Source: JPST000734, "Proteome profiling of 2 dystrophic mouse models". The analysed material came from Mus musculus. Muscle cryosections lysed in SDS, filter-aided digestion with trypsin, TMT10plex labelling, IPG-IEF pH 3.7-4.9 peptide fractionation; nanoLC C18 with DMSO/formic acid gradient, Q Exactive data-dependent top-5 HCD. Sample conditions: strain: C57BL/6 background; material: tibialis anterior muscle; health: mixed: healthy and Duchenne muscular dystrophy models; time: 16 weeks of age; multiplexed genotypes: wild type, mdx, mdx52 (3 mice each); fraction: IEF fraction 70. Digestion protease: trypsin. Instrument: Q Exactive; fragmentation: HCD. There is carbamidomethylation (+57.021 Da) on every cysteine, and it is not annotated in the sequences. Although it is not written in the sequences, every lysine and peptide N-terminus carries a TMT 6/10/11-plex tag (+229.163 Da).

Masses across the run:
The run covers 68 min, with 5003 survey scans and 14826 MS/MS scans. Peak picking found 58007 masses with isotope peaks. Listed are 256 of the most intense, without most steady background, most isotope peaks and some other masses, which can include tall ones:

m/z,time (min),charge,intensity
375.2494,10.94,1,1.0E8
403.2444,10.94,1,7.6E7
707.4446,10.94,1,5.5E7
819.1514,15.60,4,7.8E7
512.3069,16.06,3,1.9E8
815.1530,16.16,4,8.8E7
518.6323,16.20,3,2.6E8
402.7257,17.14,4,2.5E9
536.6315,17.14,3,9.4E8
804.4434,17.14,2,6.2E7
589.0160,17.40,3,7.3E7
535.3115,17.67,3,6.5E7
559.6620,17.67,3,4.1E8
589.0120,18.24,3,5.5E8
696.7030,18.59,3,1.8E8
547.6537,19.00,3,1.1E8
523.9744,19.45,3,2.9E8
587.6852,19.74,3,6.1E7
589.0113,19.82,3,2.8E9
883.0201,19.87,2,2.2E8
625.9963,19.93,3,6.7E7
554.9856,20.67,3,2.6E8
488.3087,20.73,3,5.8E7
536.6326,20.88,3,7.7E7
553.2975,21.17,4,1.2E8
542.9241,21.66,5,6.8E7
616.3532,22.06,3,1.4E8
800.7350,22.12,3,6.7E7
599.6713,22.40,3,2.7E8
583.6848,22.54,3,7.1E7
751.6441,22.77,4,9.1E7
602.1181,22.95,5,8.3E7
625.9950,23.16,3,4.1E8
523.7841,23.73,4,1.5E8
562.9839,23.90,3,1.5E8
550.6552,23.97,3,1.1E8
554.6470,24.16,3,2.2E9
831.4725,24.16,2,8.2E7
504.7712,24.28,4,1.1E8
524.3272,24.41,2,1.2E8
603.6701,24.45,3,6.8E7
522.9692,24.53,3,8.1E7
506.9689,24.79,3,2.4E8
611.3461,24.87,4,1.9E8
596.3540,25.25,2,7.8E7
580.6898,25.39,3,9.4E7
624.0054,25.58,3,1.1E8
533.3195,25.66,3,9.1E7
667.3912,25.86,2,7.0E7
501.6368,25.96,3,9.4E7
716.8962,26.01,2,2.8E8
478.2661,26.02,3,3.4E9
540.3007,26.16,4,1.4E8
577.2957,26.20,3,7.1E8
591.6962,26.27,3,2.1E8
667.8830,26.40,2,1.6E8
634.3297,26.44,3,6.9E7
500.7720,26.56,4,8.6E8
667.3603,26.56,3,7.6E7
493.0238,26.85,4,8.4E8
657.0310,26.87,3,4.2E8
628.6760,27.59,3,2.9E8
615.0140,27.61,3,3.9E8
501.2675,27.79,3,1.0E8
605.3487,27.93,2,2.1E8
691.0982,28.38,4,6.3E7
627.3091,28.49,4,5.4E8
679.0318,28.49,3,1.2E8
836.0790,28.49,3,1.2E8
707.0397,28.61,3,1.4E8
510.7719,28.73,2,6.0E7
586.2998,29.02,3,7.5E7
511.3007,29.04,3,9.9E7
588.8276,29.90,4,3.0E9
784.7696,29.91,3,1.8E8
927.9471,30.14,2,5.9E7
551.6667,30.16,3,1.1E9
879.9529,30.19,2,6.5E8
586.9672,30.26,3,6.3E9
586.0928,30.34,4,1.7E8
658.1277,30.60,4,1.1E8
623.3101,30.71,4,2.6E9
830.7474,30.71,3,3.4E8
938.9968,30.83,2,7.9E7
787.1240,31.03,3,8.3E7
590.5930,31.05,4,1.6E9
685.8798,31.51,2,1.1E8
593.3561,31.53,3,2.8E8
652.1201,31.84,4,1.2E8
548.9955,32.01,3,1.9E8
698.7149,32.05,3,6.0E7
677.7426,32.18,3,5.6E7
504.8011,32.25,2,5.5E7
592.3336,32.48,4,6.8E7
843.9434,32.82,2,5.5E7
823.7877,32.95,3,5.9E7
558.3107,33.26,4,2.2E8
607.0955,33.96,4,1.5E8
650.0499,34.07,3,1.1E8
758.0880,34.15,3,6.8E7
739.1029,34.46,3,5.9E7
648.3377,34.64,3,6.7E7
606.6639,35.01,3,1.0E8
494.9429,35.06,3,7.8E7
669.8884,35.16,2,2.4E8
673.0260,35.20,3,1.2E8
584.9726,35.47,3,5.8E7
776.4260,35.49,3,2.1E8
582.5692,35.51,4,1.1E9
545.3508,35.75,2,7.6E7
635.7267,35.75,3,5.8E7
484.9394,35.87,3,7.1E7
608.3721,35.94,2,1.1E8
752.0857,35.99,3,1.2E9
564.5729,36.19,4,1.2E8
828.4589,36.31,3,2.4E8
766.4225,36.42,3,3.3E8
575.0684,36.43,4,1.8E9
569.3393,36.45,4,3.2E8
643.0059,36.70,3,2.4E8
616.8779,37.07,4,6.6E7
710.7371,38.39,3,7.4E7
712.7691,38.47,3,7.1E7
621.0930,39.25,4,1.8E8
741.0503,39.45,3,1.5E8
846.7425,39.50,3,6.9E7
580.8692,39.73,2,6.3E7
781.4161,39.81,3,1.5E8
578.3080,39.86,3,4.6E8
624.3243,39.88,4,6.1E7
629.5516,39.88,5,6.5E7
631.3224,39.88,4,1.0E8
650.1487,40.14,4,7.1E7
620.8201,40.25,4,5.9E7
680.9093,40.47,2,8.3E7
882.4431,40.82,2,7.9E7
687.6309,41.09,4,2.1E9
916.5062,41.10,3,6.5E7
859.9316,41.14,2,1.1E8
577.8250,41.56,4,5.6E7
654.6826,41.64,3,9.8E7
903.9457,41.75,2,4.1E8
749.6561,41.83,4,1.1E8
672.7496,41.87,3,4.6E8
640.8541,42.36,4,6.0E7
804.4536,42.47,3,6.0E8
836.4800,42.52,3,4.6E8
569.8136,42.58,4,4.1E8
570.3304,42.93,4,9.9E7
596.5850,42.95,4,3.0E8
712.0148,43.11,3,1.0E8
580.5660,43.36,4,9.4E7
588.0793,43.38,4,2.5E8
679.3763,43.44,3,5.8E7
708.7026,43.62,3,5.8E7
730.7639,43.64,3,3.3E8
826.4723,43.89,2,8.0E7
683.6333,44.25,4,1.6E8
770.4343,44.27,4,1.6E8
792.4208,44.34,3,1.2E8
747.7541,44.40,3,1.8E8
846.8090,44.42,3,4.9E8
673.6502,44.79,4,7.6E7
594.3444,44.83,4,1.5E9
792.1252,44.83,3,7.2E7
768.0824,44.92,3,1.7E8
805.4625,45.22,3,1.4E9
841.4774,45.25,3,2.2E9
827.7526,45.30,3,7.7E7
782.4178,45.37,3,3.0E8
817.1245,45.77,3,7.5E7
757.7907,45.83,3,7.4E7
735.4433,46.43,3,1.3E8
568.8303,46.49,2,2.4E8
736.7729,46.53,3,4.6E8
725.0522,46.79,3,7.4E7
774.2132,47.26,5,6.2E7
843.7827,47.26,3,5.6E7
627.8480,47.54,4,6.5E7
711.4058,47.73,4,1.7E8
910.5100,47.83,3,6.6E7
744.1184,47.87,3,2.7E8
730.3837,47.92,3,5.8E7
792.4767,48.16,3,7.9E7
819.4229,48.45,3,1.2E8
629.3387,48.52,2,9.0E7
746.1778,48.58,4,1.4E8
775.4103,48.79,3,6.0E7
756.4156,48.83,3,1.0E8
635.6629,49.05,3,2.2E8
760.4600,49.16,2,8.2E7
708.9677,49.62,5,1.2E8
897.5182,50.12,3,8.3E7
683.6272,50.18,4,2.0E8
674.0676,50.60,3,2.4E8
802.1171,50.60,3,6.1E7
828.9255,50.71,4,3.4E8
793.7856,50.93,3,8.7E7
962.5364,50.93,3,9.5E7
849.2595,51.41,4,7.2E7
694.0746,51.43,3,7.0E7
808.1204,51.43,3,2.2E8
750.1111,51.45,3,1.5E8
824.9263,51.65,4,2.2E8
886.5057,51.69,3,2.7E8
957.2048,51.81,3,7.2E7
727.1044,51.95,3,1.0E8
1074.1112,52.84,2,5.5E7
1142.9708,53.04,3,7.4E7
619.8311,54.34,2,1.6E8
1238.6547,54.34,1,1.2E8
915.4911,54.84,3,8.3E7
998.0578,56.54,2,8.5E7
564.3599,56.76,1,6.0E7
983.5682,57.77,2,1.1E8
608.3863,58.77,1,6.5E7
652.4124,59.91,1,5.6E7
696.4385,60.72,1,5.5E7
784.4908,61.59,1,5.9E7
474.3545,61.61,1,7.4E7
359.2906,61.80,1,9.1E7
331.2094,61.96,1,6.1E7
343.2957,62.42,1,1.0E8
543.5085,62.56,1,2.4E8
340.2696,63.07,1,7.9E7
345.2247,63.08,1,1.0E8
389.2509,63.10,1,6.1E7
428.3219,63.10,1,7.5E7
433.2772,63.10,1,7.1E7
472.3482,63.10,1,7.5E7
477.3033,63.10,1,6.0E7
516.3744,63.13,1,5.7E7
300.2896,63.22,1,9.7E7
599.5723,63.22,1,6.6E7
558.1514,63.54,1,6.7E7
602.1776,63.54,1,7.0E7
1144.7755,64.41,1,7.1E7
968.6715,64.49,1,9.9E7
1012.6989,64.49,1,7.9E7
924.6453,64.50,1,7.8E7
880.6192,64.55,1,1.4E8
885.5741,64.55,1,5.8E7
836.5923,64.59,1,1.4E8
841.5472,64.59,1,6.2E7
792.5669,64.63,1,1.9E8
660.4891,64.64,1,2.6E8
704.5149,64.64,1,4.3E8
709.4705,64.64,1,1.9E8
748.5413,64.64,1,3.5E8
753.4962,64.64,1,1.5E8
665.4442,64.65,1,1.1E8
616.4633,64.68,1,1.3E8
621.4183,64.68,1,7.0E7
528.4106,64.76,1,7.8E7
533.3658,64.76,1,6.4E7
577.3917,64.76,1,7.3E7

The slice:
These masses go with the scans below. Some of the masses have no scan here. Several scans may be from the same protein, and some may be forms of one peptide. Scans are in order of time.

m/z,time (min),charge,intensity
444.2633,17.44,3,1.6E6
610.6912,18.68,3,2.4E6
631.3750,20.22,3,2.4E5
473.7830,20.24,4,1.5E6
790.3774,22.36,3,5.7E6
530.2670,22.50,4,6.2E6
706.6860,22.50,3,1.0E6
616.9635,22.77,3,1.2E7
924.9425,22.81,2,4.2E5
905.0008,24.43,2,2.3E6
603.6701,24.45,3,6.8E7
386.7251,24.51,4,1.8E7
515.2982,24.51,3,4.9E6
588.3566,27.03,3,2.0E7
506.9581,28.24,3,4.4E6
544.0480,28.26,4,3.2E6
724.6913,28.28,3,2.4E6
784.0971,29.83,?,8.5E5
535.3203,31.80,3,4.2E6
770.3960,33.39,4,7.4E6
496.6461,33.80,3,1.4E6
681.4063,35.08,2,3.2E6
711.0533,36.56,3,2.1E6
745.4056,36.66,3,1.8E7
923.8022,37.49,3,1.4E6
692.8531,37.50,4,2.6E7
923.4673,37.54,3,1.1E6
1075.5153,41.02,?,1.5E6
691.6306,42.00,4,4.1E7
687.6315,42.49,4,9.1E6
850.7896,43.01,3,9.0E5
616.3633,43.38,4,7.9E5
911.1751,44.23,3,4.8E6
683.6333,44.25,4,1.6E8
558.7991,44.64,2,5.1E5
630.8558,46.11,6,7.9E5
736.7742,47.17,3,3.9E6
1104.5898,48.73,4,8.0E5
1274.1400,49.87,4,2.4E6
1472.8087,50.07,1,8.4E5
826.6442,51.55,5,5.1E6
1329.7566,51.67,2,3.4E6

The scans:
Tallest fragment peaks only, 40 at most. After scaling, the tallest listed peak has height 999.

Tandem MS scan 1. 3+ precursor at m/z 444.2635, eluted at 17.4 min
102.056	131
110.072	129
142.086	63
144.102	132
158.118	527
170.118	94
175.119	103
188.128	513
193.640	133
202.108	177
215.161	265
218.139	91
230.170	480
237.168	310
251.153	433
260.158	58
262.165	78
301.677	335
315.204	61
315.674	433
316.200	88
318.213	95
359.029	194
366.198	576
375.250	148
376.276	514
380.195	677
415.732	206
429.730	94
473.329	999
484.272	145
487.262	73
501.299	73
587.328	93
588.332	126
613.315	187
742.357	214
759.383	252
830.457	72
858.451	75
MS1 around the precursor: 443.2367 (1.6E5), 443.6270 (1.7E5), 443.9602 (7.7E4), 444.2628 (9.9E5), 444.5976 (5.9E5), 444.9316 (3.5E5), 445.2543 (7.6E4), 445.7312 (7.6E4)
Peak annotations: y1 (376.276); y2 (473.329); y2++ (237.168); b1++ (193.640); b2 (501.299); b2++ (251.153); b3++ (315.674); b4 (759.383); b4++ (380.195); b5 (858.451); b5++ (429.730); b2-NH3 (484.272); b3-NH3 (613.315); b4-NH3 (742.357); a5 (830.457); immonium E (102.056); tag ion (230.170)
Candidate: RDEEVPK [near certain]

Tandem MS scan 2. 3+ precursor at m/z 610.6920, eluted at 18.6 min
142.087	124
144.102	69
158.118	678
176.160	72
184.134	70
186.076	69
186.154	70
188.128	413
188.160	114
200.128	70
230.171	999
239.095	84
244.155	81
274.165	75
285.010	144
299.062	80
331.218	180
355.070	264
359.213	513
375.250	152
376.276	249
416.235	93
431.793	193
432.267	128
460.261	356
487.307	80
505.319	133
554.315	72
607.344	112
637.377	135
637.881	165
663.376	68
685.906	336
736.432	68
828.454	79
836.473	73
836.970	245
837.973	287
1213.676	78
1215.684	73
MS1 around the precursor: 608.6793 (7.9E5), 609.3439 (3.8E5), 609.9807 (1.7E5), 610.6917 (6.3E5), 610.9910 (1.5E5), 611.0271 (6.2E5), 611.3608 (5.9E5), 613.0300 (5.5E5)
Peak annotations: y1 (376.276); y2 (505.319); y3++ (431.793); y7++ (637.377); y8++ (685.906); y9++ (736.432); b1 (359.213); b2 (460.261); b8++ (663.376); y2-H2O (487.307); y2-H2O++ (244.155); a1 (331.218); a2 (432.267); tag ion (230.171); y7++ iso1 (637.881)
Candidate: ETPPANEKEK [near certain]

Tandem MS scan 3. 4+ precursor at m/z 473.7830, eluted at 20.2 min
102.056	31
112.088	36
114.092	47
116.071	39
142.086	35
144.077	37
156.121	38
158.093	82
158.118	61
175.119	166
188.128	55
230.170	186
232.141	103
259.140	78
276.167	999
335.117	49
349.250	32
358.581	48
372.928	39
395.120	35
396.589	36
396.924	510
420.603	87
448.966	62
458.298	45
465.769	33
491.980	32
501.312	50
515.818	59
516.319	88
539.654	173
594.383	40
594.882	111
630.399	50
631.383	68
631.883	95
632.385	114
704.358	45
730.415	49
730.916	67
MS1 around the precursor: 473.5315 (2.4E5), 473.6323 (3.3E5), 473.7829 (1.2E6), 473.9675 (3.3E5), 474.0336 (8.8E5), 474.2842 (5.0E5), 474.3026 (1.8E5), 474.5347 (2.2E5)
Peak annotations: y1 (175.119); y2 (276.167); y6 (704.358); b3+++ (358.581); b4++ (594.882); b4+++ (396.924); b5++ (630.399); b5+++ (420.603); b6+++ (458.298); b7+++ (501.312); b8+++ (539.654); y1-NH3 (158.093); y2-NH3 (259.140); immonium E (102.056); immonium R-NH3 (112.088); tag ion (230.170)
Candidate: KKEDALEDTR [near certain]

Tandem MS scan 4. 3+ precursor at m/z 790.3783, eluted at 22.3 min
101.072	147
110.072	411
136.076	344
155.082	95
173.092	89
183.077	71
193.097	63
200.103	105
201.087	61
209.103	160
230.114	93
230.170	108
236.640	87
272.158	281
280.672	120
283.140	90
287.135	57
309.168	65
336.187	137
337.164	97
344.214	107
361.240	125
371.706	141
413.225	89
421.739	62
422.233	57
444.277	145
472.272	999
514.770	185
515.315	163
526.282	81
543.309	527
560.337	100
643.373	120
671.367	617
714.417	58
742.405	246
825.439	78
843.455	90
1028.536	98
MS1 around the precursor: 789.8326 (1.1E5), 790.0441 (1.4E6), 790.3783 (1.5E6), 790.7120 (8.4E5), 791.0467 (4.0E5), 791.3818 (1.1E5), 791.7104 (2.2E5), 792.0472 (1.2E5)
Peak annotations: b2 (344.214); b3 (472.272); b4 (543.309); b5 (671.367); b6 (742.405); b7 (843.455); b9 (1028.536); y2-H2O (201.087); b4-NH3 (526.282); b7-H2O (825.439); a3 (444.277); a4 (515.315); a5 (643.373); int. AT-H2O (155.082); int. AT (173.092); int. QA (200.103); int. HA (209.103); int. TQ (230.114); int. TQG (287.135); int. HAGA (337.164); immonium Q (101.072); immonium H (110.072); immonium Y (136.076); tag ion (230.170)
Candidate: GGQAQATQGYLEDEHAGAHAE [very likely]

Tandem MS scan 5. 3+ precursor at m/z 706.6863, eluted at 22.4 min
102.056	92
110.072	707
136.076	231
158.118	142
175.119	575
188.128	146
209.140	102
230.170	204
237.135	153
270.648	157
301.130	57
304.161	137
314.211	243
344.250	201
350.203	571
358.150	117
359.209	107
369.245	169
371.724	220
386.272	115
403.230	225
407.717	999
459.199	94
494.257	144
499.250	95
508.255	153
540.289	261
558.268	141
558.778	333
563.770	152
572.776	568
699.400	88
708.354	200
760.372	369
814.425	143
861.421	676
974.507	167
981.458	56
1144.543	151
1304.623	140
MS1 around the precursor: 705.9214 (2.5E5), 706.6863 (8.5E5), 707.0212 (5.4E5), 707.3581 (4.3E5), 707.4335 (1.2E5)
Peak annotations: y1 (175.119); y2 (304.161); y3 (403.230); y4 (540.289); y4++ (270.648); y6 (760.372); y7 (861.421); y8 (974.507); y12 (1304.623); b1 (386.272); b4 (699.400); b4++ (350.203); b5 (814.425); b5++ (407.717); b8++ (508.255); b9 (1144.543); b9++ (572.776); b12++ (708.354); b8-H2O++ (499.250); b9-H2O++ (563.770); int. HV-CO (209.140); int. HV (237.135); int. YH (301.130); int. GYH (358.150); int. TGYH (459.199); immonium E (102.056); immonium H (110.072); immonium Y (136.076); tag ion (230.170)
Candidate: RPTDDGGSEITGYHVER [near certain]

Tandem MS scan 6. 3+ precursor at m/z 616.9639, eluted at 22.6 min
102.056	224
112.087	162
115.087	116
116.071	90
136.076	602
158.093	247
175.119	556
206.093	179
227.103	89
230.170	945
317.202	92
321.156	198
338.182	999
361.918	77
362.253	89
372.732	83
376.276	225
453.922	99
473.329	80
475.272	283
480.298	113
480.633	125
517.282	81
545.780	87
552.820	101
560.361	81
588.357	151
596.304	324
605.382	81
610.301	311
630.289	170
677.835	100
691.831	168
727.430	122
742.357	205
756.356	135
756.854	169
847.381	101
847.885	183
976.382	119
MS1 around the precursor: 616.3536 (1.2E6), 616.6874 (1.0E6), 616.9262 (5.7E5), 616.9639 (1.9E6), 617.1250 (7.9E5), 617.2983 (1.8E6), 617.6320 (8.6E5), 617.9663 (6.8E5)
Peak annotations: y1 (175.119); y2 (338.182); y4 (630.289); y7 (976.382); b1 (317.202); b3 (475.272); b4 (588.357); b5++ (372.732); b8++ (545.780); b9++ (610.301); b10++ (691.831); b11++ (756.356); y1-NH3 (158.093); y2-NH3 (321.156); b5-NH3 (727.430); a4 (560.361); immonium E (102.056); immonium R-NH3 (112.087); immonium Y (136.076); tag ion (230.170); b11++ iso1 (756.854)
Candidate: STGLREGCEYEYR [near certain]

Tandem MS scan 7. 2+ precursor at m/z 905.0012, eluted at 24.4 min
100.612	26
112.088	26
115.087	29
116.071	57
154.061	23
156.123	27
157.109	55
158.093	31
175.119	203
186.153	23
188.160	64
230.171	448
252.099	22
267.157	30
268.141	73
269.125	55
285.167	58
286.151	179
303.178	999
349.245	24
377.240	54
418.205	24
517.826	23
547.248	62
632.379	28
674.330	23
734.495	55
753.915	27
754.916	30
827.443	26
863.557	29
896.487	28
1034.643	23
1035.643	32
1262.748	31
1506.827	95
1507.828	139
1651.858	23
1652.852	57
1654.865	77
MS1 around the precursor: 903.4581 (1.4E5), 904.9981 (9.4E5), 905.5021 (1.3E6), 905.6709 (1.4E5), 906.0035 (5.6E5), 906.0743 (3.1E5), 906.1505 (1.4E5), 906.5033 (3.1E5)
Peak annotations: y1 (175.119); y2 (303.178); y3 (418.205); y4 (547.248); b1 (377.240); b2 (734.495); b5 (1034.643); b5++ (517.826); b7 (1262.748); b9 (1506.827); b9++ (753.915); y1-H2O (157.109); y1-NH3 (158.093); y2-H2O (285.167); y2-NH3 (286.151); a1 (349.245); precursor-NH3++ (896.487); immonium R-NH3 (112.088); tag ion (230.171); b9 iso1 (1507.828)
Candidate: FKQATVEEDQR [near certain]

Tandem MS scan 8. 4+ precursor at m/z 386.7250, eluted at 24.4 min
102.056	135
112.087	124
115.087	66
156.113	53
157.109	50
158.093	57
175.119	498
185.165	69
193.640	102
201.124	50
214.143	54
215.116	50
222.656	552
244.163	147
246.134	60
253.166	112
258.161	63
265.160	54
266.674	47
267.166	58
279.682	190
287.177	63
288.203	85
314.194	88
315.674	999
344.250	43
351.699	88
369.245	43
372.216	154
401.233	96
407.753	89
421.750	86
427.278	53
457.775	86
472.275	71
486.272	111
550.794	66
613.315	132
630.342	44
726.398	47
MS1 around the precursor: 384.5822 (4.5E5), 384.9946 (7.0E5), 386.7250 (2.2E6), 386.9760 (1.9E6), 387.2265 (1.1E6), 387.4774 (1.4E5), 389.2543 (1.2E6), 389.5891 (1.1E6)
Peak annotations: y1 (175.119); y3++ (222.656); y4++ (287.177); y5++ (351.699); y6++ (401.233); y7++ (457.775); b1++ (193.640); b2++ (258.161); b3 (630.342); b3++ (315.674); b4++ (372.216); b5++ (421.750); b6++ (486.272); b7++ (550.794); y1-H2O (157.109); y1-NH3 (158.093); y2-NH3 (314.194); y3-NH3 (427.278); y3-NH3++ (214.143); b3-NH3 (613.315); b4-NH3 (726.398); immonium E (102.056); immonium R-NH3 (112.087)
Candidate: REDLVEEIRR [near certain]

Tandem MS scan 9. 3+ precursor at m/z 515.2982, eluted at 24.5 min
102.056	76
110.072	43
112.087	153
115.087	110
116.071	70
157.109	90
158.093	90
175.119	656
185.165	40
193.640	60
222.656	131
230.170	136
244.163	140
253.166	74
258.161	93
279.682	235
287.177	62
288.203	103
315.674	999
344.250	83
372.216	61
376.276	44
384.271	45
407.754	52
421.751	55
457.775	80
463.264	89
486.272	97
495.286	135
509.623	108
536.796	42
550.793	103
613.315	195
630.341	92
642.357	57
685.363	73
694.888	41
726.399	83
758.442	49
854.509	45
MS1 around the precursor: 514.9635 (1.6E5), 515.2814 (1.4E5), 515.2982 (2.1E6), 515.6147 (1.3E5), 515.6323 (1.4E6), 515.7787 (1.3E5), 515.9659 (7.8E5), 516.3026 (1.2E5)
The same neutral mass as scan 8, in a different charge state and at about the same time. The peaks in common include scan 8's b4++, b5++, b6++, b7++, y1, y3++, y4++ and y7++.
Peak annotations: y1 (175.119); y3++ (222.656); y4++ (287.177); y7++ (457.775); b1++ (193.640); b2++ (258.161); b3 (630.341); b3++ (315.674); b4++ (372.216); b5++ (421.751); b6++ (486.272); b7++ (550.793); y1-H2O (157.109); y1-NH3 (158.093); y5-NH3 (685.363); b3-NH3 (613.315); b4-NH3 (726.399); precursor-NH3+++ (509.623); immonium E (102.056); immonium R-NH3 (112.087); tag ion (230.170)
Candidate: REDLVEEIRR [near certain]

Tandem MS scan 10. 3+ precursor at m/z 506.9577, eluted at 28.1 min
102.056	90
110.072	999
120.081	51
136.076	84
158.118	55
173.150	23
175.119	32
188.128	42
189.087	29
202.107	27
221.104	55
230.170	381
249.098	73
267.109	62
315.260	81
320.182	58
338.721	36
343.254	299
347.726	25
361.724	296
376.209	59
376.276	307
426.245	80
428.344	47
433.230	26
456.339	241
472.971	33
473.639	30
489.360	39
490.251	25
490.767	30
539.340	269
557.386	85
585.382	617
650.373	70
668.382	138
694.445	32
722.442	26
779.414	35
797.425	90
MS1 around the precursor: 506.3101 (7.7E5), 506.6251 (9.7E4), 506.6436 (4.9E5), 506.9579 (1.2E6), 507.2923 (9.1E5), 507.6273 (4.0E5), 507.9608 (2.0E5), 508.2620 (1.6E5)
Peak annotations: y1 (376.276); y2 (539.340); y3 (668.382); y4 (797.425); b1 (343.254); b2 (456.339); b3 (585.382); b4 (722.442); b4++ (361.724); b5++ (426.245); b6++ (490.767); y3-H2O (650.373); y4-H2O (779.414); a1 (315.260); a2 (428.344); a3 (557.386); a4 (694.445); int. EH-H2O (249.098); int. EH (267.109); immonium E (102.056); immonium H (110.072); immonium Y (136.076); tag ion (230.170)
Candidate: LIEHQ(+0.98)EYK [near certain]

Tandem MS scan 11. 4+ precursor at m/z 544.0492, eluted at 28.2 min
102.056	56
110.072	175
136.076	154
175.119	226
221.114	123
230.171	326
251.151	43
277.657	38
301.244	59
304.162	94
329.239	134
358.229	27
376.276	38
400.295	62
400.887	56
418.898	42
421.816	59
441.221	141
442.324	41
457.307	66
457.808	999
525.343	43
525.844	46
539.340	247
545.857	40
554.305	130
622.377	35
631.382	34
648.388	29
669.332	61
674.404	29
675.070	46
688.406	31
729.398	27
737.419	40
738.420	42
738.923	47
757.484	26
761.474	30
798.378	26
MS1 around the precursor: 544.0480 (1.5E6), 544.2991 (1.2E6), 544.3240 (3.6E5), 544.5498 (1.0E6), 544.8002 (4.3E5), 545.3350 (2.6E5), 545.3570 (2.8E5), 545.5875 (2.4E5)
Peak annotations: y1 (175.119); y2 (304.162); y3 (441.221); y3++ (221.114); y4 (554.305); y4++ (277.657); y5 (669.332); y6 (798.378); b1 (329.239); b2 (442.324); b3++ (400.295); b4++ (457.808); b5++ (539.340); b7++ (631.382); b8++ (688.406); b7-H2O++ (622.377); a1 (301.244); int. LH (251.151); immonium E (102.056); immonium H (110.072); immonium Y (136.076); tag ion (230.171)
Candidate: VIKDYPSNEDLHER [near certain]

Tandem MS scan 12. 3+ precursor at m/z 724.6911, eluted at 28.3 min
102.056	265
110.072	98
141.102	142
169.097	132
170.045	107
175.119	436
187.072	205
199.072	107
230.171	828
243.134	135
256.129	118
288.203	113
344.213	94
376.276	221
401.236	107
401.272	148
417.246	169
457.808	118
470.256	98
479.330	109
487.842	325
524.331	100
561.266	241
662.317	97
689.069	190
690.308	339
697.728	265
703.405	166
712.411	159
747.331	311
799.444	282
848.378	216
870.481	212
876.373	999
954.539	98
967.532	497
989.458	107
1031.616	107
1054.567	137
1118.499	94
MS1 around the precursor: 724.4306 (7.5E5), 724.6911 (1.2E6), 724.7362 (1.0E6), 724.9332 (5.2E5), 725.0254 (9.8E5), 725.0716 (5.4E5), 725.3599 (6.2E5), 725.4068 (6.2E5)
Peak annotations: y1 (175.119); y2 (288.203); y4 (524.331); y6 (712.411); y7 (799.444); y8 (870.481); y9 (967.532); y10 (1054.567); b1 (344.213); b2 (401.236); b3 (561.266); b4 (690.308); b5 (747.331); b6 (876.373); b7 (989.458); b8 (1118.499); a4 (662.317); a6 (848.378); int. PA-CO (141.102); int. PA (169.097); int. EG (187.072); int. EI (243.134); int. SPA (256.129); immonium E (102.056); immonium H (110.072); tag ion (230.171)
Candidate: NGCEGEIESPASSTHVLR [near certain]

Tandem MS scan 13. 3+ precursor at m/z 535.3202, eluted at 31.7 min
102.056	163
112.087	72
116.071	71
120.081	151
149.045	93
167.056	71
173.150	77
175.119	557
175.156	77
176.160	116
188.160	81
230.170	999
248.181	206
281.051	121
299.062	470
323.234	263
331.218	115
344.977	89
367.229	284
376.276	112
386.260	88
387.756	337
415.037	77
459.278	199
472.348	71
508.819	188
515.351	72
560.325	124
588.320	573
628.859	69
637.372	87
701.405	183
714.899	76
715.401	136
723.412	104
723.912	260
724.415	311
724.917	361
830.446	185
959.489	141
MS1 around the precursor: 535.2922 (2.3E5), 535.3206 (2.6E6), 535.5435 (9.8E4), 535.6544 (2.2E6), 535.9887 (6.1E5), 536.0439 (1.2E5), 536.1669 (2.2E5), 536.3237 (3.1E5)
Peak annotations: y1 (376.276); y3++ (323.234); y4++ (387.756); b4 (701.405); b5 (830.446); b6 (959.489); y2-NH3 (515.351); immonium E (102.056); immonium R-NH3 (112.087); tag ion (230.170)
Candidate: DSLREELRK [toss-up]

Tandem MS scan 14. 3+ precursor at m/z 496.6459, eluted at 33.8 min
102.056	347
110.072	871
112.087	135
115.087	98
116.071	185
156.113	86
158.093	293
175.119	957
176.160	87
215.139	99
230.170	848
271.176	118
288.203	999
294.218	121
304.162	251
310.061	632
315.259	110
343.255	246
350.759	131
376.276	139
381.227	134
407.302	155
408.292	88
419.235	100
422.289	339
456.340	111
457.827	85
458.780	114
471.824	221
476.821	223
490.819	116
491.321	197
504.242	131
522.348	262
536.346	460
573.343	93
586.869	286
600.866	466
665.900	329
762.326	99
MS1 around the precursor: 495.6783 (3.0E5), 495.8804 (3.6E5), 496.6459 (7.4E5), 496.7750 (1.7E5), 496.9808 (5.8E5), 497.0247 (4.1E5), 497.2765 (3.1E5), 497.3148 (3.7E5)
Peak annotations: y1 (175.119); y2 (288.203); y7++ (573.343); b1 (343.255); b2 (456.340); b3++ (407.302); b4++ (471.824); b5++ (536.346); b6++ (600.866); y1-NH3 (158.093); y2-NH3 (271.176); a1 (315.259); immonium E (102.056); immonium R-NH3 (112.087); tag ion (230.170)
Candidate: LLKEEELR [near certain]

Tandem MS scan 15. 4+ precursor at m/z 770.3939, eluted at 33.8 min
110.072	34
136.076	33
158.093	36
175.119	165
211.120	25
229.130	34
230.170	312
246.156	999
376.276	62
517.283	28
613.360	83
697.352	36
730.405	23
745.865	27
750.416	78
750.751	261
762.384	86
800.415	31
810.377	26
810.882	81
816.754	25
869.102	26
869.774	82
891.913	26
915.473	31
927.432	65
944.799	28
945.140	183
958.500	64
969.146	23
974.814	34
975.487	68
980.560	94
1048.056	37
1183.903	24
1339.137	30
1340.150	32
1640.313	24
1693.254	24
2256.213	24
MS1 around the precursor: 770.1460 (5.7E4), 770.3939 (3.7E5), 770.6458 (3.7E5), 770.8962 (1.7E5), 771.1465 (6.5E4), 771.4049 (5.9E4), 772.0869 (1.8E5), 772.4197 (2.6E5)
Peak annotations: y1 (175.119); y2 (246.156); y9++ (613.360); y11++ (730.405); b3 (517.283); b6 (762.384); b8 (958.500); b12++ (745.865); b13++ (810.377); b14++ (891.913); b15++ (927.432); b20+++ (869.102); b22+++ (945.140); y1-NH3 (158.093); y2-NH3 (229.130); immonium Y (136.076); tag ion (230.170)
Candidate: GSE(+14.02)STGPVTCRDEYAPPKAELDAR [toss-up]

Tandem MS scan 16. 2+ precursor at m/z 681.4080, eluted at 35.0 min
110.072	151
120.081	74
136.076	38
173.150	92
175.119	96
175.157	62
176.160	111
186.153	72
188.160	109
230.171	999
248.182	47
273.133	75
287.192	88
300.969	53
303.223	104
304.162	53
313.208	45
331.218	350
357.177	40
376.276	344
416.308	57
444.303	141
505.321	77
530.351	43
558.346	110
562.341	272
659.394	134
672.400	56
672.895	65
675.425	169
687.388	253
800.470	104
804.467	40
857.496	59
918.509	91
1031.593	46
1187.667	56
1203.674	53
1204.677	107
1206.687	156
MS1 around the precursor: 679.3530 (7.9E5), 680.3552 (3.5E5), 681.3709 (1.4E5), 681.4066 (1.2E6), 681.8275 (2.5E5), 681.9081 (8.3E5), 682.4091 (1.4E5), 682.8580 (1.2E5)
Peak annotations: y1 (376.276); y2 (505.321); y3 (562.341); y4 (675.425); y5 (804.467); y6 (918.509); y7 (1031.593); b1 (331.218); b2 (444.303); b3 (558.346); b4 (687.388); b5 (800.470); b6 (857.496); a1 (303.223); a2 (416.308); a3 (530.351); a4 (659.394); precursor-H2O++ (672.400); precursor-NH3++ (672.895); int. INE (357.177); tag ion (230.171)
Candidate: TINELGEK [near certain]

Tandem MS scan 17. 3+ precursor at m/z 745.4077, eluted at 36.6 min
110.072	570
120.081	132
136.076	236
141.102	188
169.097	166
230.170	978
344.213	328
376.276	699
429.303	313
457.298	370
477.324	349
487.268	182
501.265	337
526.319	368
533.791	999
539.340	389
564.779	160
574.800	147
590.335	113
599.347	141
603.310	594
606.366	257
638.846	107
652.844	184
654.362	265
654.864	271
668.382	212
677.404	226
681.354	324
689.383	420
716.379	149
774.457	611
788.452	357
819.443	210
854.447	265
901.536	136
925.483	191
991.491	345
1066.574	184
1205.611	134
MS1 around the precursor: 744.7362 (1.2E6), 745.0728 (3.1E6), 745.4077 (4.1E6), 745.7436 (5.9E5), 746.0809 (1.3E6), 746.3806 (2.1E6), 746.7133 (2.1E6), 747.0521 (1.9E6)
Peak annotations: y1 (376.276); y2 (477.324); y3 (606.366); y4 (677.404); y5 (774.457); b7++ (501.265); b8++ (574.800); b9 (1205.611); b9++ (603.310); b10++ (652.844); b11++ (681.354); immonium F (120.081); tag ion (230.170)
Candidate: RVSGENEFGVGVPAETK [very likely]

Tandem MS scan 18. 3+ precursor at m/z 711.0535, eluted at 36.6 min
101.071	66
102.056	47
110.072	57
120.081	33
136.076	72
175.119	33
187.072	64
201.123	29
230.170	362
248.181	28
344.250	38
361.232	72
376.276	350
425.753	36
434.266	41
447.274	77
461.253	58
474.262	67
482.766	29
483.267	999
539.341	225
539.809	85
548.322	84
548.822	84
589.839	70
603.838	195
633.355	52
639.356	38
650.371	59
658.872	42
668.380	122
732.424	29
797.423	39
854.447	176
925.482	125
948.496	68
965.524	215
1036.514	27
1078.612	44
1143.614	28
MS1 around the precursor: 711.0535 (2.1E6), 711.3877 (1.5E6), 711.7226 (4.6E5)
Peak annotations: y1 (376.276); y2 (539.341); y3 (668.380); y4 (797.423); y5 (854.447); y6 (925.482); b5++ (425.753); b6 (965.524); b6++ (483.267); b7 (1078.612); b7++ (539.809); b8++ (603.838); b9++ (639.356); y3-H2O (650.371); y7-NH3 (1036.514); b3-NH3 (633.355); b4-NH3 (732.424); b6-NH3 (948.496); b6-H2O++ (474.262); int. GE (187.072); int. TV (201.123); immonium Q (101.071); immonium E (102.056); immonium Y (136.076); tag ion (230.170)
Candidate: RYTVTDLQAGEEYK [near certain]

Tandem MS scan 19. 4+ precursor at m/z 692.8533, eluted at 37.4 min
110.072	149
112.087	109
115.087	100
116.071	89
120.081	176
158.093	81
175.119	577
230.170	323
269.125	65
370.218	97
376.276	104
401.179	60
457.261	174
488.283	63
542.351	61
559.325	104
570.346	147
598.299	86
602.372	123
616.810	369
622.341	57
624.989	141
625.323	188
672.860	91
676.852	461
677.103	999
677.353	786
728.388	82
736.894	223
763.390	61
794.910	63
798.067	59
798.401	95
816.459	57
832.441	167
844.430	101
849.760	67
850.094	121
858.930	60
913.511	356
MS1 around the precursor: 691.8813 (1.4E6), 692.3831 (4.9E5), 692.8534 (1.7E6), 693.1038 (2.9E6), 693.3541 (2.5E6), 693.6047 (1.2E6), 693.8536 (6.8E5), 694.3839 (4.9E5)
Peak annotations: y1 (175.119); y4 (488.283); y5 (559.325); y8 (816.459); y9 (913.511); y9++ (457.261); y12++ (622.341); y13++ (672.860); y14++ (736.894); y16++ (858.930); y17+++ (624.989); y22+++ (798.067); y1-NH3 (158.093); y14-NH3++ (728.388); b4-CH4SO (570.346); b6-CH4SO (832.441); precursor-CH4SO++++ (676.852); int. DRE (401.179); immonium R-NH3 (112.087); immonium F (120.081); tag ion (230.170); y17+++ iso1 (625.323); precursor-CH4SO++++ iso1 (677.103); precursor-CH4SO++++ iso2 (677.353); y22+++ iso1 (798.401)
Candidate: M(+15.99)GSIFDREDQTSSRPGSLAALER [near certain]

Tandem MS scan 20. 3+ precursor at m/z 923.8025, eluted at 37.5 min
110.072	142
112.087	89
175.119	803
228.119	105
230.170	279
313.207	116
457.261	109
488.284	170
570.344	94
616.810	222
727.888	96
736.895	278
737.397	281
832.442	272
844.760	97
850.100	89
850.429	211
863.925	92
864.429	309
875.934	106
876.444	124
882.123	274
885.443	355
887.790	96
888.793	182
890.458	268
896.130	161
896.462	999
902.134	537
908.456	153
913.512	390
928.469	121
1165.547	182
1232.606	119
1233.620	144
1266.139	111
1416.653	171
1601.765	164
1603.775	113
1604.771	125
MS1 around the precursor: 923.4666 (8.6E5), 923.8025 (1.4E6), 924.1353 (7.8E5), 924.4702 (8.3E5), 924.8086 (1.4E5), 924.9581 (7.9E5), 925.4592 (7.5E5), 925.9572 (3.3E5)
Peak annotations: y1 (175.119); y4 (488.284); y9 (913.512); y9++ (457.261); y14++ (736.895); y14-H2O++ (727.888); y17-NH3++ (928.469); b4-CH4SO (570.344); b6-CH4SO (832.442); b9-CH4SO (1232.606); precursor-CH4SO+++ (902.134); immonium R-NH3 (112.087); tag ion (230.170); y14++ iso1 (737.397); b9-CH4SO iso1 (1233.620)
Candidate: M(+15.99)GSIFDREDQTSSRPGSLAALER isolated at M+1 [toss-up]

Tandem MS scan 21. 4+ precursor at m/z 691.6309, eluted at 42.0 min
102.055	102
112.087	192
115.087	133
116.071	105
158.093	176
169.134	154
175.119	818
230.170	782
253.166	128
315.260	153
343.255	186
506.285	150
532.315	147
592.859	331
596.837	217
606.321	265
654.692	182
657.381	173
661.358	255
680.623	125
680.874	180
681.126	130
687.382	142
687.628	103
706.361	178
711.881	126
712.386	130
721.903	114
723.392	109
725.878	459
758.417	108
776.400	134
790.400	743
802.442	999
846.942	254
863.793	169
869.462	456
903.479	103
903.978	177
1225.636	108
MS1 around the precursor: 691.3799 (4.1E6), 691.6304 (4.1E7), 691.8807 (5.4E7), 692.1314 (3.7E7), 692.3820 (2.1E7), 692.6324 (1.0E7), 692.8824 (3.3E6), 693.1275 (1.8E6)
Peak annotations: y1 (175.119); y5 (606.321); y7 (802.442); y10++ (592.859); y11++ (657.381); y12++ (721.903); b1 (343.255); b2 (506.285); b4 (706.361); b5++ (532.315); b6++ (596.837); b7++ (661.358); b8++ (725.878); b9++ (790.400); b10++ (846.942); b11++ (903.479); b12+++ (654.692); b18+++ (863.793); y1-NH3 (158.093); a1 (315.260); immonium E (102.055); immonium R-NH3 (112.087); tag ion (230.170); b11++ iso1 (903.978)
Candidate: IM(+31.99)AEKEEEELLRPVTTTQR [very likely]

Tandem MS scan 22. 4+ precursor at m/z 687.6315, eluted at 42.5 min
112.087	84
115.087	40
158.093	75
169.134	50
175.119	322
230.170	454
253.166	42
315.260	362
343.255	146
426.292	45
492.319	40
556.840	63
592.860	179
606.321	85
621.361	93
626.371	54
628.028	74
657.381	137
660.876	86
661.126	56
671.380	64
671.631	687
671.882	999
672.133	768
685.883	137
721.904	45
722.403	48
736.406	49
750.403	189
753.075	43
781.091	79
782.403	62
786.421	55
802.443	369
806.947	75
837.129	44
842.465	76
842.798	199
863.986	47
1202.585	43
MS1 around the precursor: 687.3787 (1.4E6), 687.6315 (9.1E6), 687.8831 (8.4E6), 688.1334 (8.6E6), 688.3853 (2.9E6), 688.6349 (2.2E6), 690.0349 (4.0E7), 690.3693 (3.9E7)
Against scan 21, the neutral mass is about 16.00 Da lighter. Shared peaks include scan 21's b1, y1, y5, y7, y10++, y11++ and y12++. Shifted by that mass, divided by the ion's charge: that scan's b9++ to 782.403.
Peak annotations: y1 (175.119); y5 (606.321); y7 (802.443); y10++ (592.860); y11++ (657.381); y12++ (721.904); y13++ (786.421); b1 (343.255); b9++ (782.403); y1-NH3 (158.093); b2-CH4SO (426.292); b4-CH4SO (626.371); a1 (315.260); precursor-CH4SO++++ (671.631); immonium R-NH3 (112.087); tag ion (230.170); precursor-CH4SO++++ iso1 (671.882); precursor-CH4SO++++ iso2 (672.133); y12++ iso1 (722.403)
Candidate: IM(+15.99)AEKEEEELLRPVTTTQR [very likely]

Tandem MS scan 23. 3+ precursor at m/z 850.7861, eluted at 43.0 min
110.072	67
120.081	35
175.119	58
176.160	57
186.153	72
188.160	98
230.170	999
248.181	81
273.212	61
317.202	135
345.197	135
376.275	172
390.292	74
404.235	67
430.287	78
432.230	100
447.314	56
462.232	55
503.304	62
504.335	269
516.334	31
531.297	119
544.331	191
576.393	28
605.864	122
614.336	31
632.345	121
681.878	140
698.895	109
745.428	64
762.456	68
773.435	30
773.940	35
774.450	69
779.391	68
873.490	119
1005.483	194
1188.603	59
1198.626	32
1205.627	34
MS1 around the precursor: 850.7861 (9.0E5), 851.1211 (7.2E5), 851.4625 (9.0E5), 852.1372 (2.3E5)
Peak annotations: no assignments
Candidate: unidentified

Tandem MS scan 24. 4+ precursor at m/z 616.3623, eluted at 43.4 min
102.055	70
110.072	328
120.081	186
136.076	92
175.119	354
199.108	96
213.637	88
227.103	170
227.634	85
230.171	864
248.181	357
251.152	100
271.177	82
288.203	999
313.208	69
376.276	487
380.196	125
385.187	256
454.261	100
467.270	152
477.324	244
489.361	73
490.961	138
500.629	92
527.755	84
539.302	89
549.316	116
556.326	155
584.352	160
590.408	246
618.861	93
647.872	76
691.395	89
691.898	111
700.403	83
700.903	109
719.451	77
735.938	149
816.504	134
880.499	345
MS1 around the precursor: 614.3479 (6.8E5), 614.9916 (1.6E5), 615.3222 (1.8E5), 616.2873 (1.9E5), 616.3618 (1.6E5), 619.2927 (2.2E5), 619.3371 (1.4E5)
Peak annotations: y1 (376.276); y2 (477.324); y3 (590.408); y4 (719.451); y5 (816.504); b2++ (251.152); b4++ (380.196); b8++ (700.403); b8+++ (467.270); b10+++ (549.316); b8-H2O++ (691.395); immonium E (102.055); immonium F (120.081); tag ion (230.171); b8-H2O++ iso1 (691.898); b8++ iso1 (700.903)
Candidate: RDEEVPKSVFPELTK isolated at M+1 [near certain]

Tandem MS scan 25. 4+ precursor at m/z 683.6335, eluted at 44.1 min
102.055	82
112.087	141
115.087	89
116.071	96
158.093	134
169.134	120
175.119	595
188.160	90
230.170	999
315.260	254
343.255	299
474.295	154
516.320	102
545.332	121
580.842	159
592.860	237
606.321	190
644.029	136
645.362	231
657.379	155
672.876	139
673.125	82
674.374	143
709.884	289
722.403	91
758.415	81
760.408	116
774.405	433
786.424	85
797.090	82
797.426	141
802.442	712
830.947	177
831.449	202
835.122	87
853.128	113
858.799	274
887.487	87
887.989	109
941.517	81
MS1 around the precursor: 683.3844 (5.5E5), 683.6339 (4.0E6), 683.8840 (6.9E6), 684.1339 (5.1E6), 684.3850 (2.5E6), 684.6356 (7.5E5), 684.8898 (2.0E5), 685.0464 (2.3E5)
Compared with scan 22, the neutral mass is about 15.99 Da lighter. Shared peaks include that scan's b1, y1, y5, y7, y10++, y11++ and y13++. Shifted by that mass, divided by the ion's charge: that scan's b9++ to 774.405.
Peak annotations: y1 (175.119); y5 (606.321); y7 (802.442); y10++ (592.860); y11++ (657.379); y13++ (786.424); y18+++ (797.090); b1 (343.255); b2 (474.295); b3 (545.332); b4 (674.374); b5++ (516.320); b6++ (580.842); b7++ (645.362); b8++ (709.884); b9++ (774.405); b10++ (830.947); b11++ (887.487); b12+++ (644.029); y1-NH3 (158.093); y8-NH3 (941.517); a1 (315.260); immonium E (102.055); immonium R-NH3 (112.087); tag ion (230.170); y18+++ iso1 (797.426); b10++ iso1 (831.449); b11++ iso1 (887.989)
Candidate: IMAEKEEEELLRPVTTTQR [near certain]

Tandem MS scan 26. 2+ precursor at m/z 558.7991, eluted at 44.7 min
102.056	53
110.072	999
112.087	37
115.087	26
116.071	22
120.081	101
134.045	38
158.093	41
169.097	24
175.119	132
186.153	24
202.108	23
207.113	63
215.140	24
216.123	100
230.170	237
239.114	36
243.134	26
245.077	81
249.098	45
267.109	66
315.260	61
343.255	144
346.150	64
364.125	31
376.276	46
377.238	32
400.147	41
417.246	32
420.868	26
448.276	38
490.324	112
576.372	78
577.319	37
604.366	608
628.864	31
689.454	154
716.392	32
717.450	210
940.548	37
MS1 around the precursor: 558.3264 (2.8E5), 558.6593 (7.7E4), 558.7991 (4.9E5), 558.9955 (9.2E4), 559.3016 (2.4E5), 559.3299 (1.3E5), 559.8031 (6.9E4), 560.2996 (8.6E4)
Peak annotations: y1 (134.045); y3 (400.147); b1 (343.255); b2 (490.324); b3 (604.366); b4 (717.450); y2-H2O (245.077); a1 (315.260); a3 (576.372); a4 (689.454); int. HE-CO (239.114); int. HE-H2O (249.098); int. HE (267.109); immonium E (102.056); immonium H (110.072); immonium F (120.081); tag ion (230.170)
Candidate: LFNIHED [likely]

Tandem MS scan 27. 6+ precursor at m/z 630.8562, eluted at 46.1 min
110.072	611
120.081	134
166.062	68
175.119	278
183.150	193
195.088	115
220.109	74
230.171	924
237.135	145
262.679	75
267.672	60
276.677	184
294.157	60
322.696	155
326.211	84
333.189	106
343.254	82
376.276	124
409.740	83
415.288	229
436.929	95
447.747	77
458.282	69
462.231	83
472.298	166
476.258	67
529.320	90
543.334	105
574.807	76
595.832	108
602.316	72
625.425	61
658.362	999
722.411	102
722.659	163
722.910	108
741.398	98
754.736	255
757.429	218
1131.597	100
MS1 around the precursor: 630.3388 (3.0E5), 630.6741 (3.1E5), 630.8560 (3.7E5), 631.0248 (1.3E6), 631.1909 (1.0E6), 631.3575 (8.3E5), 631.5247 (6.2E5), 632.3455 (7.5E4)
Peak annotations: y1 (175.119); y3 (333.189); y4 (462.231); y8++ (595.832); y17++ (1131.597); y17+++ (754.736); b1 (343.254); b2 (472.298); b3 (543.334); b4 (658.362); b5 (757.429); b6++ (447.747); b7++ (476.258); b8+++ (436.929); int. HG (195.088); int. VH (237.135); int. VHG (294.157); int. GK (415.288); int. GKPL (625.425); immonium H (110.072); tag ion (230.171)
Candidate: LEADVHGKPLPTIEW(+3.99)LRGDKEIEESAR [likely]

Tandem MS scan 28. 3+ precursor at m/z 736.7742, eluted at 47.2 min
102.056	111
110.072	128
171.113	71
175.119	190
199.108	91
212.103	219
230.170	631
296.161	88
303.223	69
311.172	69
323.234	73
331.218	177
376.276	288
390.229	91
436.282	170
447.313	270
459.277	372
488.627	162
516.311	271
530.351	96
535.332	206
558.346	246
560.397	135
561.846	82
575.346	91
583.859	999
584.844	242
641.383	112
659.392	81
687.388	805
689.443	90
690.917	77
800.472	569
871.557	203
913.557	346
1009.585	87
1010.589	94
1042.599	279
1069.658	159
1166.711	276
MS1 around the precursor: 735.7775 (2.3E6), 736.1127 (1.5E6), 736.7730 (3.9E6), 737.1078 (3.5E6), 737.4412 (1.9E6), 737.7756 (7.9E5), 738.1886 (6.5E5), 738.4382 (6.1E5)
Peak annotations: y1 (175.119); y3++ (323.234); y5 (871.557); y5++ (436.282); y7 (1069.658); y7++ (535.332); y8 (1166.711); y8++ (583.859); b1 (331.218); b2 (459.277); b3 (558.346); b4 (687.388); b5 (800.472); b6 (913.557); b7 (1042.599); y8-NH3++ (575.346); a1 (303.223); a3 (530.351); a4 (659.392); int. PT-CO (171.113); int. PT (199.108); int. PPT (296.161); immonium E (102.056); tag ion (230.170)
Candidate: TQVELLEPPTPELKR [near certain]

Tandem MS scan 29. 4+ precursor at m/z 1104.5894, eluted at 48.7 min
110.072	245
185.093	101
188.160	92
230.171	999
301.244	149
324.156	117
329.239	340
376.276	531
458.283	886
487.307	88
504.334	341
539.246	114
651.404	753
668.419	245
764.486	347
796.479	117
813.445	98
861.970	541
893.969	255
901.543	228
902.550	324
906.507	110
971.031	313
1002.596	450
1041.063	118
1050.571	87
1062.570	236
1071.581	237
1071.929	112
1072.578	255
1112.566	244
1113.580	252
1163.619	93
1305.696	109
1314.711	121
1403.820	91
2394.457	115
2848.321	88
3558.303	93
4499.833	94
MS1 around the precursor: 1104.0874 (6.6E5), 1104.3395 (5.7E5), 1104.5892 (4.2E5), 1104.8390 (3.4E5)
Peak annotations: y1 (376.276); y2 (504.334); y3 (651.404); y4 (764.486); y5 (901.543); y6 (1002.596); y13++ (893.969); b1 (329.239); b2 (458.283); b4 (668.419); b5 (796.479); b17++ (1071.581); b19++ (1163.619); y2-NH3 (487.307); y13-CH4SO++ (861.970); b17-H2O++ (1062.570); b22-NH3++ (1305.696); a1 (301.244); int. PS (185.093); int. PPE (324.156); int. PPENT (539.246); immonium H (110.072); tag ion (230.171); y5 iso1 (902.550)
Candidate: VEPLQGSGDGNGKLETTPSITSPPENTM(+15.99)VTHLFQK isolated at M+2 [toss-up]; VEPLQGSGDGNGKLETTPSITSP(+15.99)PENTMVTHLFQK isolated at M+2 [long shot]; VEPLQGSGDGNGKLETTPSITSPP(+15.99)ENTMVTHLFQK isolated at M+2 [long shot]
The site of the modification is ambiguous.

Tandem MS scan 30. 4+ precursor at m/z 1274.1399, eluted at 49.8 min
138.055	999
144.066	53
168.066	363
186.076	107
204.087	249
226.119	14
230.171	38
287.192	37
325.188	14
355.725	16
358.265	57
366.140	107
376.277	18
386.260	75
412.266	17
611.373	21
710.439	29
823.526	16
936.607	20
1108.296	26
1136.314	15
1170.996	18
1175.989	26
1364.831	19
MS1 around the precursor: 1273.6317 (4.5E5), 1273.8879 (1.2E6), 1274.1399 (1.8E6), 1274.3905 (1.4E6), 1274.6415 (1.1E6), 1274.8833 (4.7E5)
Peak annotations: y1 (376.277); b1 (287.192); b2 (386.260); b4 (611.373); b5 (710.439); b6 (823.526); b7 (936.607); b11 (1364.831); a2 (358.265); HexNAc fragment (138.055); HexNAc fragment (144.066); HexNAc-2H2O (168.066); HexNAc-H2O (186.076); HexNAc (204.087); HexHexNAc (366.140); Y0+++ (1108.296); Y1+++ (1175.989); int. PQ (226.119); int. VPQ (325.188); tag ion (230.171)
Candidate: GVPQVLIVITDGESHDAEKLNTTAK plus an N-glycan near 1769 Da; its composition is open, taking the precursor as the M+2 isotope peak [very likely]

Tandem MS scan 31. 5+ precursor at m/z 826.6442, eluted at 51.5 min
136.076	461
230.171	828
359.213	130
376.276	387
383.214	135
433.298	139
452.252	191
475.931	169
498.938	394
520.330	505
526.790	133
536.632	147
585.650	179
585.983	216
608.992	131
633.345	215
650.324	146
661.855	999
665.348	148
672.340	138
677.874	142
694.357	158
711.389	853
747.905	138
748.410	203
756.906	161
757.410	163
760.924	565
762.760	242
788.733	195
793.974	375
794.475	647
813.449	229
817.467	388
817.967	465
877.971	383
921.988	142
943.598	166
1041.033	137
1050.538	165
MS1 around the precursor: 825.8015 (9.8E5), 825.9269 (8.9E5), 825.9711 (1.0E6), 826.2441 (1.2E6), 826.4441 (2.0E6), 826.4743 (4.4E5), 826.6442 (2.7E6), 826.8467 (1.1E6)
Peak annotations: y1 (376.276); y2 (433.298); y3 (520.330); y7++ (526.790); y9++ (633.345); y10++ (661.855); y11++ (711.389); y12++ (760.924); y13++ (817.467); b1 (359.213); b8++ (677.874); b8+++ (452.252); b9+++ (475.931); b10++ (756.906); b11++ (813.449); b12++ (877.971); b12+++ (585.650); b10-H2O++ (747.905); b16-NH3++ (1050.538); immonium Y (136.076); tag ion (230.171); b12+++ iso1 (585.983); b10-H2O++ iso1 (748.410); b10++ iso1 (757.410); y13++ iso1 (817.967)
Candidate: EHGESLDKASIESTSSYTLLVVGNVNRFDSGK isolated at M+2 [near certain]

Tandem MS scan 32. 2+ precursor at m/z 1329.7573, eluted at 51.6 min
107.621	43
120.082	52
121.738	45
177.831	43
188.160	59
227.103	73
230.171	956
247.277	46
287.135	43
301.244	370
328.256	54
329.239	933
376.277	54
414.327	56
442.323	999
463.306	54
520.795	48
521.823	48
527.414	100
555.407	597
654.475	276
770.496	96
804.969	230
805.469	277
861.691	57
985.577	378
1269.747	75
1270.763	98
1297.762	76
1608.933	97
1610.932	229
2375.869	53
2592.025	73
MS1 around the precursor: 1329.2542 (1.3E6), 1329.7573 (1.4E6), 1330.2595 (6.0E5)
Peak annotations: y1 (376.277); y2 (463.306); y5 (770.496); b1 (329.239); b2 (442.323); b3 (555.407); b4 (654.475); b7 (985.577); y9-CH4SO (1269.747); y12-CH4SO (1608.933); a1 (301.244); a2 (414.327); a3 (527.414); int. PE (227.103); tag ion (230.171)
Candidate: VLIVSEDPELPYM(+15.99)RPPLSK isolated at M+1 [likely]; VLIVSEDPELP(+15.99)YMRPPLSK isolated at M+1 [long shot]; VLIVSEDP(+15.99)ELPYMRPPLSK isolated at M+1 [long shot]
The site of the modification is ambiguous.

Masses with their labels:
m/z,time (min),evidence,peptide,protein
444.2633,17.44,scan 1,RDEEVPK,Ttn
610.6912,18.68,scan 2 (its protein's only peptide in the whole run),ETPPANEKEK,Alas1 (rests on one peptide)
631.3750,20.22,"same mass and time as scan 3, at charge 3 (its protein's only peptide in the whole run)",KKEDALEDTR,Clu (rests on one peptide)
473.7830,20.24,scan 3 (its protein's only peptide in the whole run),KKEDALEDTR,Clu (rests on one peptide)
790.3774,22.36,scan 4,GGQAQATQGYLEDEHAGAHAE,Apobec2
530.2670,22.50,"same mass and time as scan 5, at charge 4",RPTDDGGSEITGYHVER,Ttn
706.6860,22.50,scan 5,RPTDDGGSEITGYHVER,Ttn
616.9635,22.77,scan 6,STGLREGCEYEYR,Ttn
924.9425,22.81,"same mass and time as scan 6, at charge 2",STGLREGCEYEYR,Ttn
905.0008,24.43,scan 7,FKQATVEEDQR,Ttn
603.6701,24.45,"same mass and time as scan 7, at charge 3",FKQATVEEDQR,Ttn
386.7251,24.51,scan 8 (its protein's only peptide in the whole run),REDLVEEIRR,Hars1 (rests on one peptide)
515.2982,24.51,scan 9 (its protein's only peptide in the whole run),REDLVEEIRR,Hars1 (rests on one peptide)
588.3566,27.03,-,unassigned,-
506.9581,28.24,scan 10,LIEHQ(+0.98)EYK,Ttn
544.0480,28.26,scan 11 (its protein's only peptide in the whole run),VIKDYPSNEDLHER,Tsc2 (rests on one peptide)
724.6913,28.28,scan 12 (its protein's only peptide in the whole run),NGCEGEIESPASSTHVLR,Itgb5 (rests on one peptide)
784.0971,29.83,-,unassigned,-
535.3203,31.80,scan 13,DSLREELRK (only a guess),"Ccdc186, if the peptide is right"
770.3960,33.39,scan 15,GSE(+14.02)STGPVTCRDEYAPPKAELDAR (only a guess),"Ttn, if the peptide is right"
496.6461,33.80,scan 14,LLKEEELR,Ccdc186
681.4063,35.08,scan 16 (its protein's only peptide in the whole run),TINELGEK,Dlst (rests on one peptide)
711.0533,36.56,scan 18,RYTVTDLQAGEEYK,Ttn
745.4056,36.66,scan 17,RVSGENEFGVGVPAETK,Ttn
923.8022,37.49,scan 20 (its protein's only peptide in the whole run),M(+15.99)GSIFDREDQTSSRPGSLAALER isolated at M+1 (uncertain),"Smtn, if the peptide is right (rests on one peptide)"
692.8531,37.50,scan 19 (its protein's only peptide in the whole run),M(+15.99)GSIFDREDQTSSRPGSLAALER,Smtn (rests on one peptide)
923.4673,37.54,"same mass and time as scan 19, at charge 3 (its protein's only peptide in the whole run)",M(+15.99)GSIFDREDQTSSRPGSLAALER,Smtn (rests on one peptide)
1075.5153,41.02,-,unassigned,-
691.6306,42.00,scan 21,IM(+31.99)AEKEEEELLRPVTTTQR,Ttn
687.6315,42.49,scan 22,IM(+15.99)AEKEEEELLRPVTTTQR,Ttn
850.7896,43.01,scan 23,unassigned,-
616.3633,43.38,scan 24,RDEEVPKSVFPELTK isolated at M+1,Ttn
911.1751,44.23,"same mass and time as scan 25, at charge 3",IMAEKEEEELLRPVTTTQR,Ttn
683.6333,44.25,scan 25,IMAEKEEEELLRPVTTTQR,Ttn
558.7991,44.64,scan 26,LFNIHED (uncertain),"Aifm1, if the peptide is right"
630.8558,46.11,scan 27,LEADVHGKPLPTIEW(+3.99)LRGDKEIEESAR (uncertain),"Ttn, if the peptide is right"
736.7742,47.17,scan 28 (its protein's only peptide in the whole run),TQVELLEPPTPELKR,Gys1 (rests on one peptide)
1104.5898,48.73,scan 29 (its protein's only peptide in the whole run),VEPLQGSGDGNGKLETTPSITSPPENTM(+15.99)VTHLFQK isolated at M+2 (site uncertain),Ppp6r2 (rests on one peptide)
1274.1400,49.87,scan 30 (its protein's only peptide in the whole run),"GVPQVLIVITDGESHDAEKLNTTAK, glycosylated (about 1769 Da of glycan, composition uncertain), taking the precursor as the M+2 isotope peak",Col6a6 (rests on one peptide)
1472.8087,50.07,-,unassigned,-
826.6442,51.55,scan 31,EHGESLDKASIESTSSYTLLVVGNVNRFDSGK isolated at M+2,Ttn
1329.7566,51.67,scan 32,VLIVSEDPELPYM(+15.99)RPPLSK isolated at M+1 (site uncertain),Aifm1

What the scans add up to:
- Scans 1, 5, 6, 7, 10, 17, 18, 21, 22, 24, 25 and 31: 10 peptides of Titin (Ttn, A2ASS6). These scans cover residues 22383-22399, 23686-23717, 25774-25781, 27833-27845, 28139-28155, 30101-30114, 33768-33778, 33985-34003 and 34265-34279 of its 35213 residues. Scans 15 and 27 may belong here too.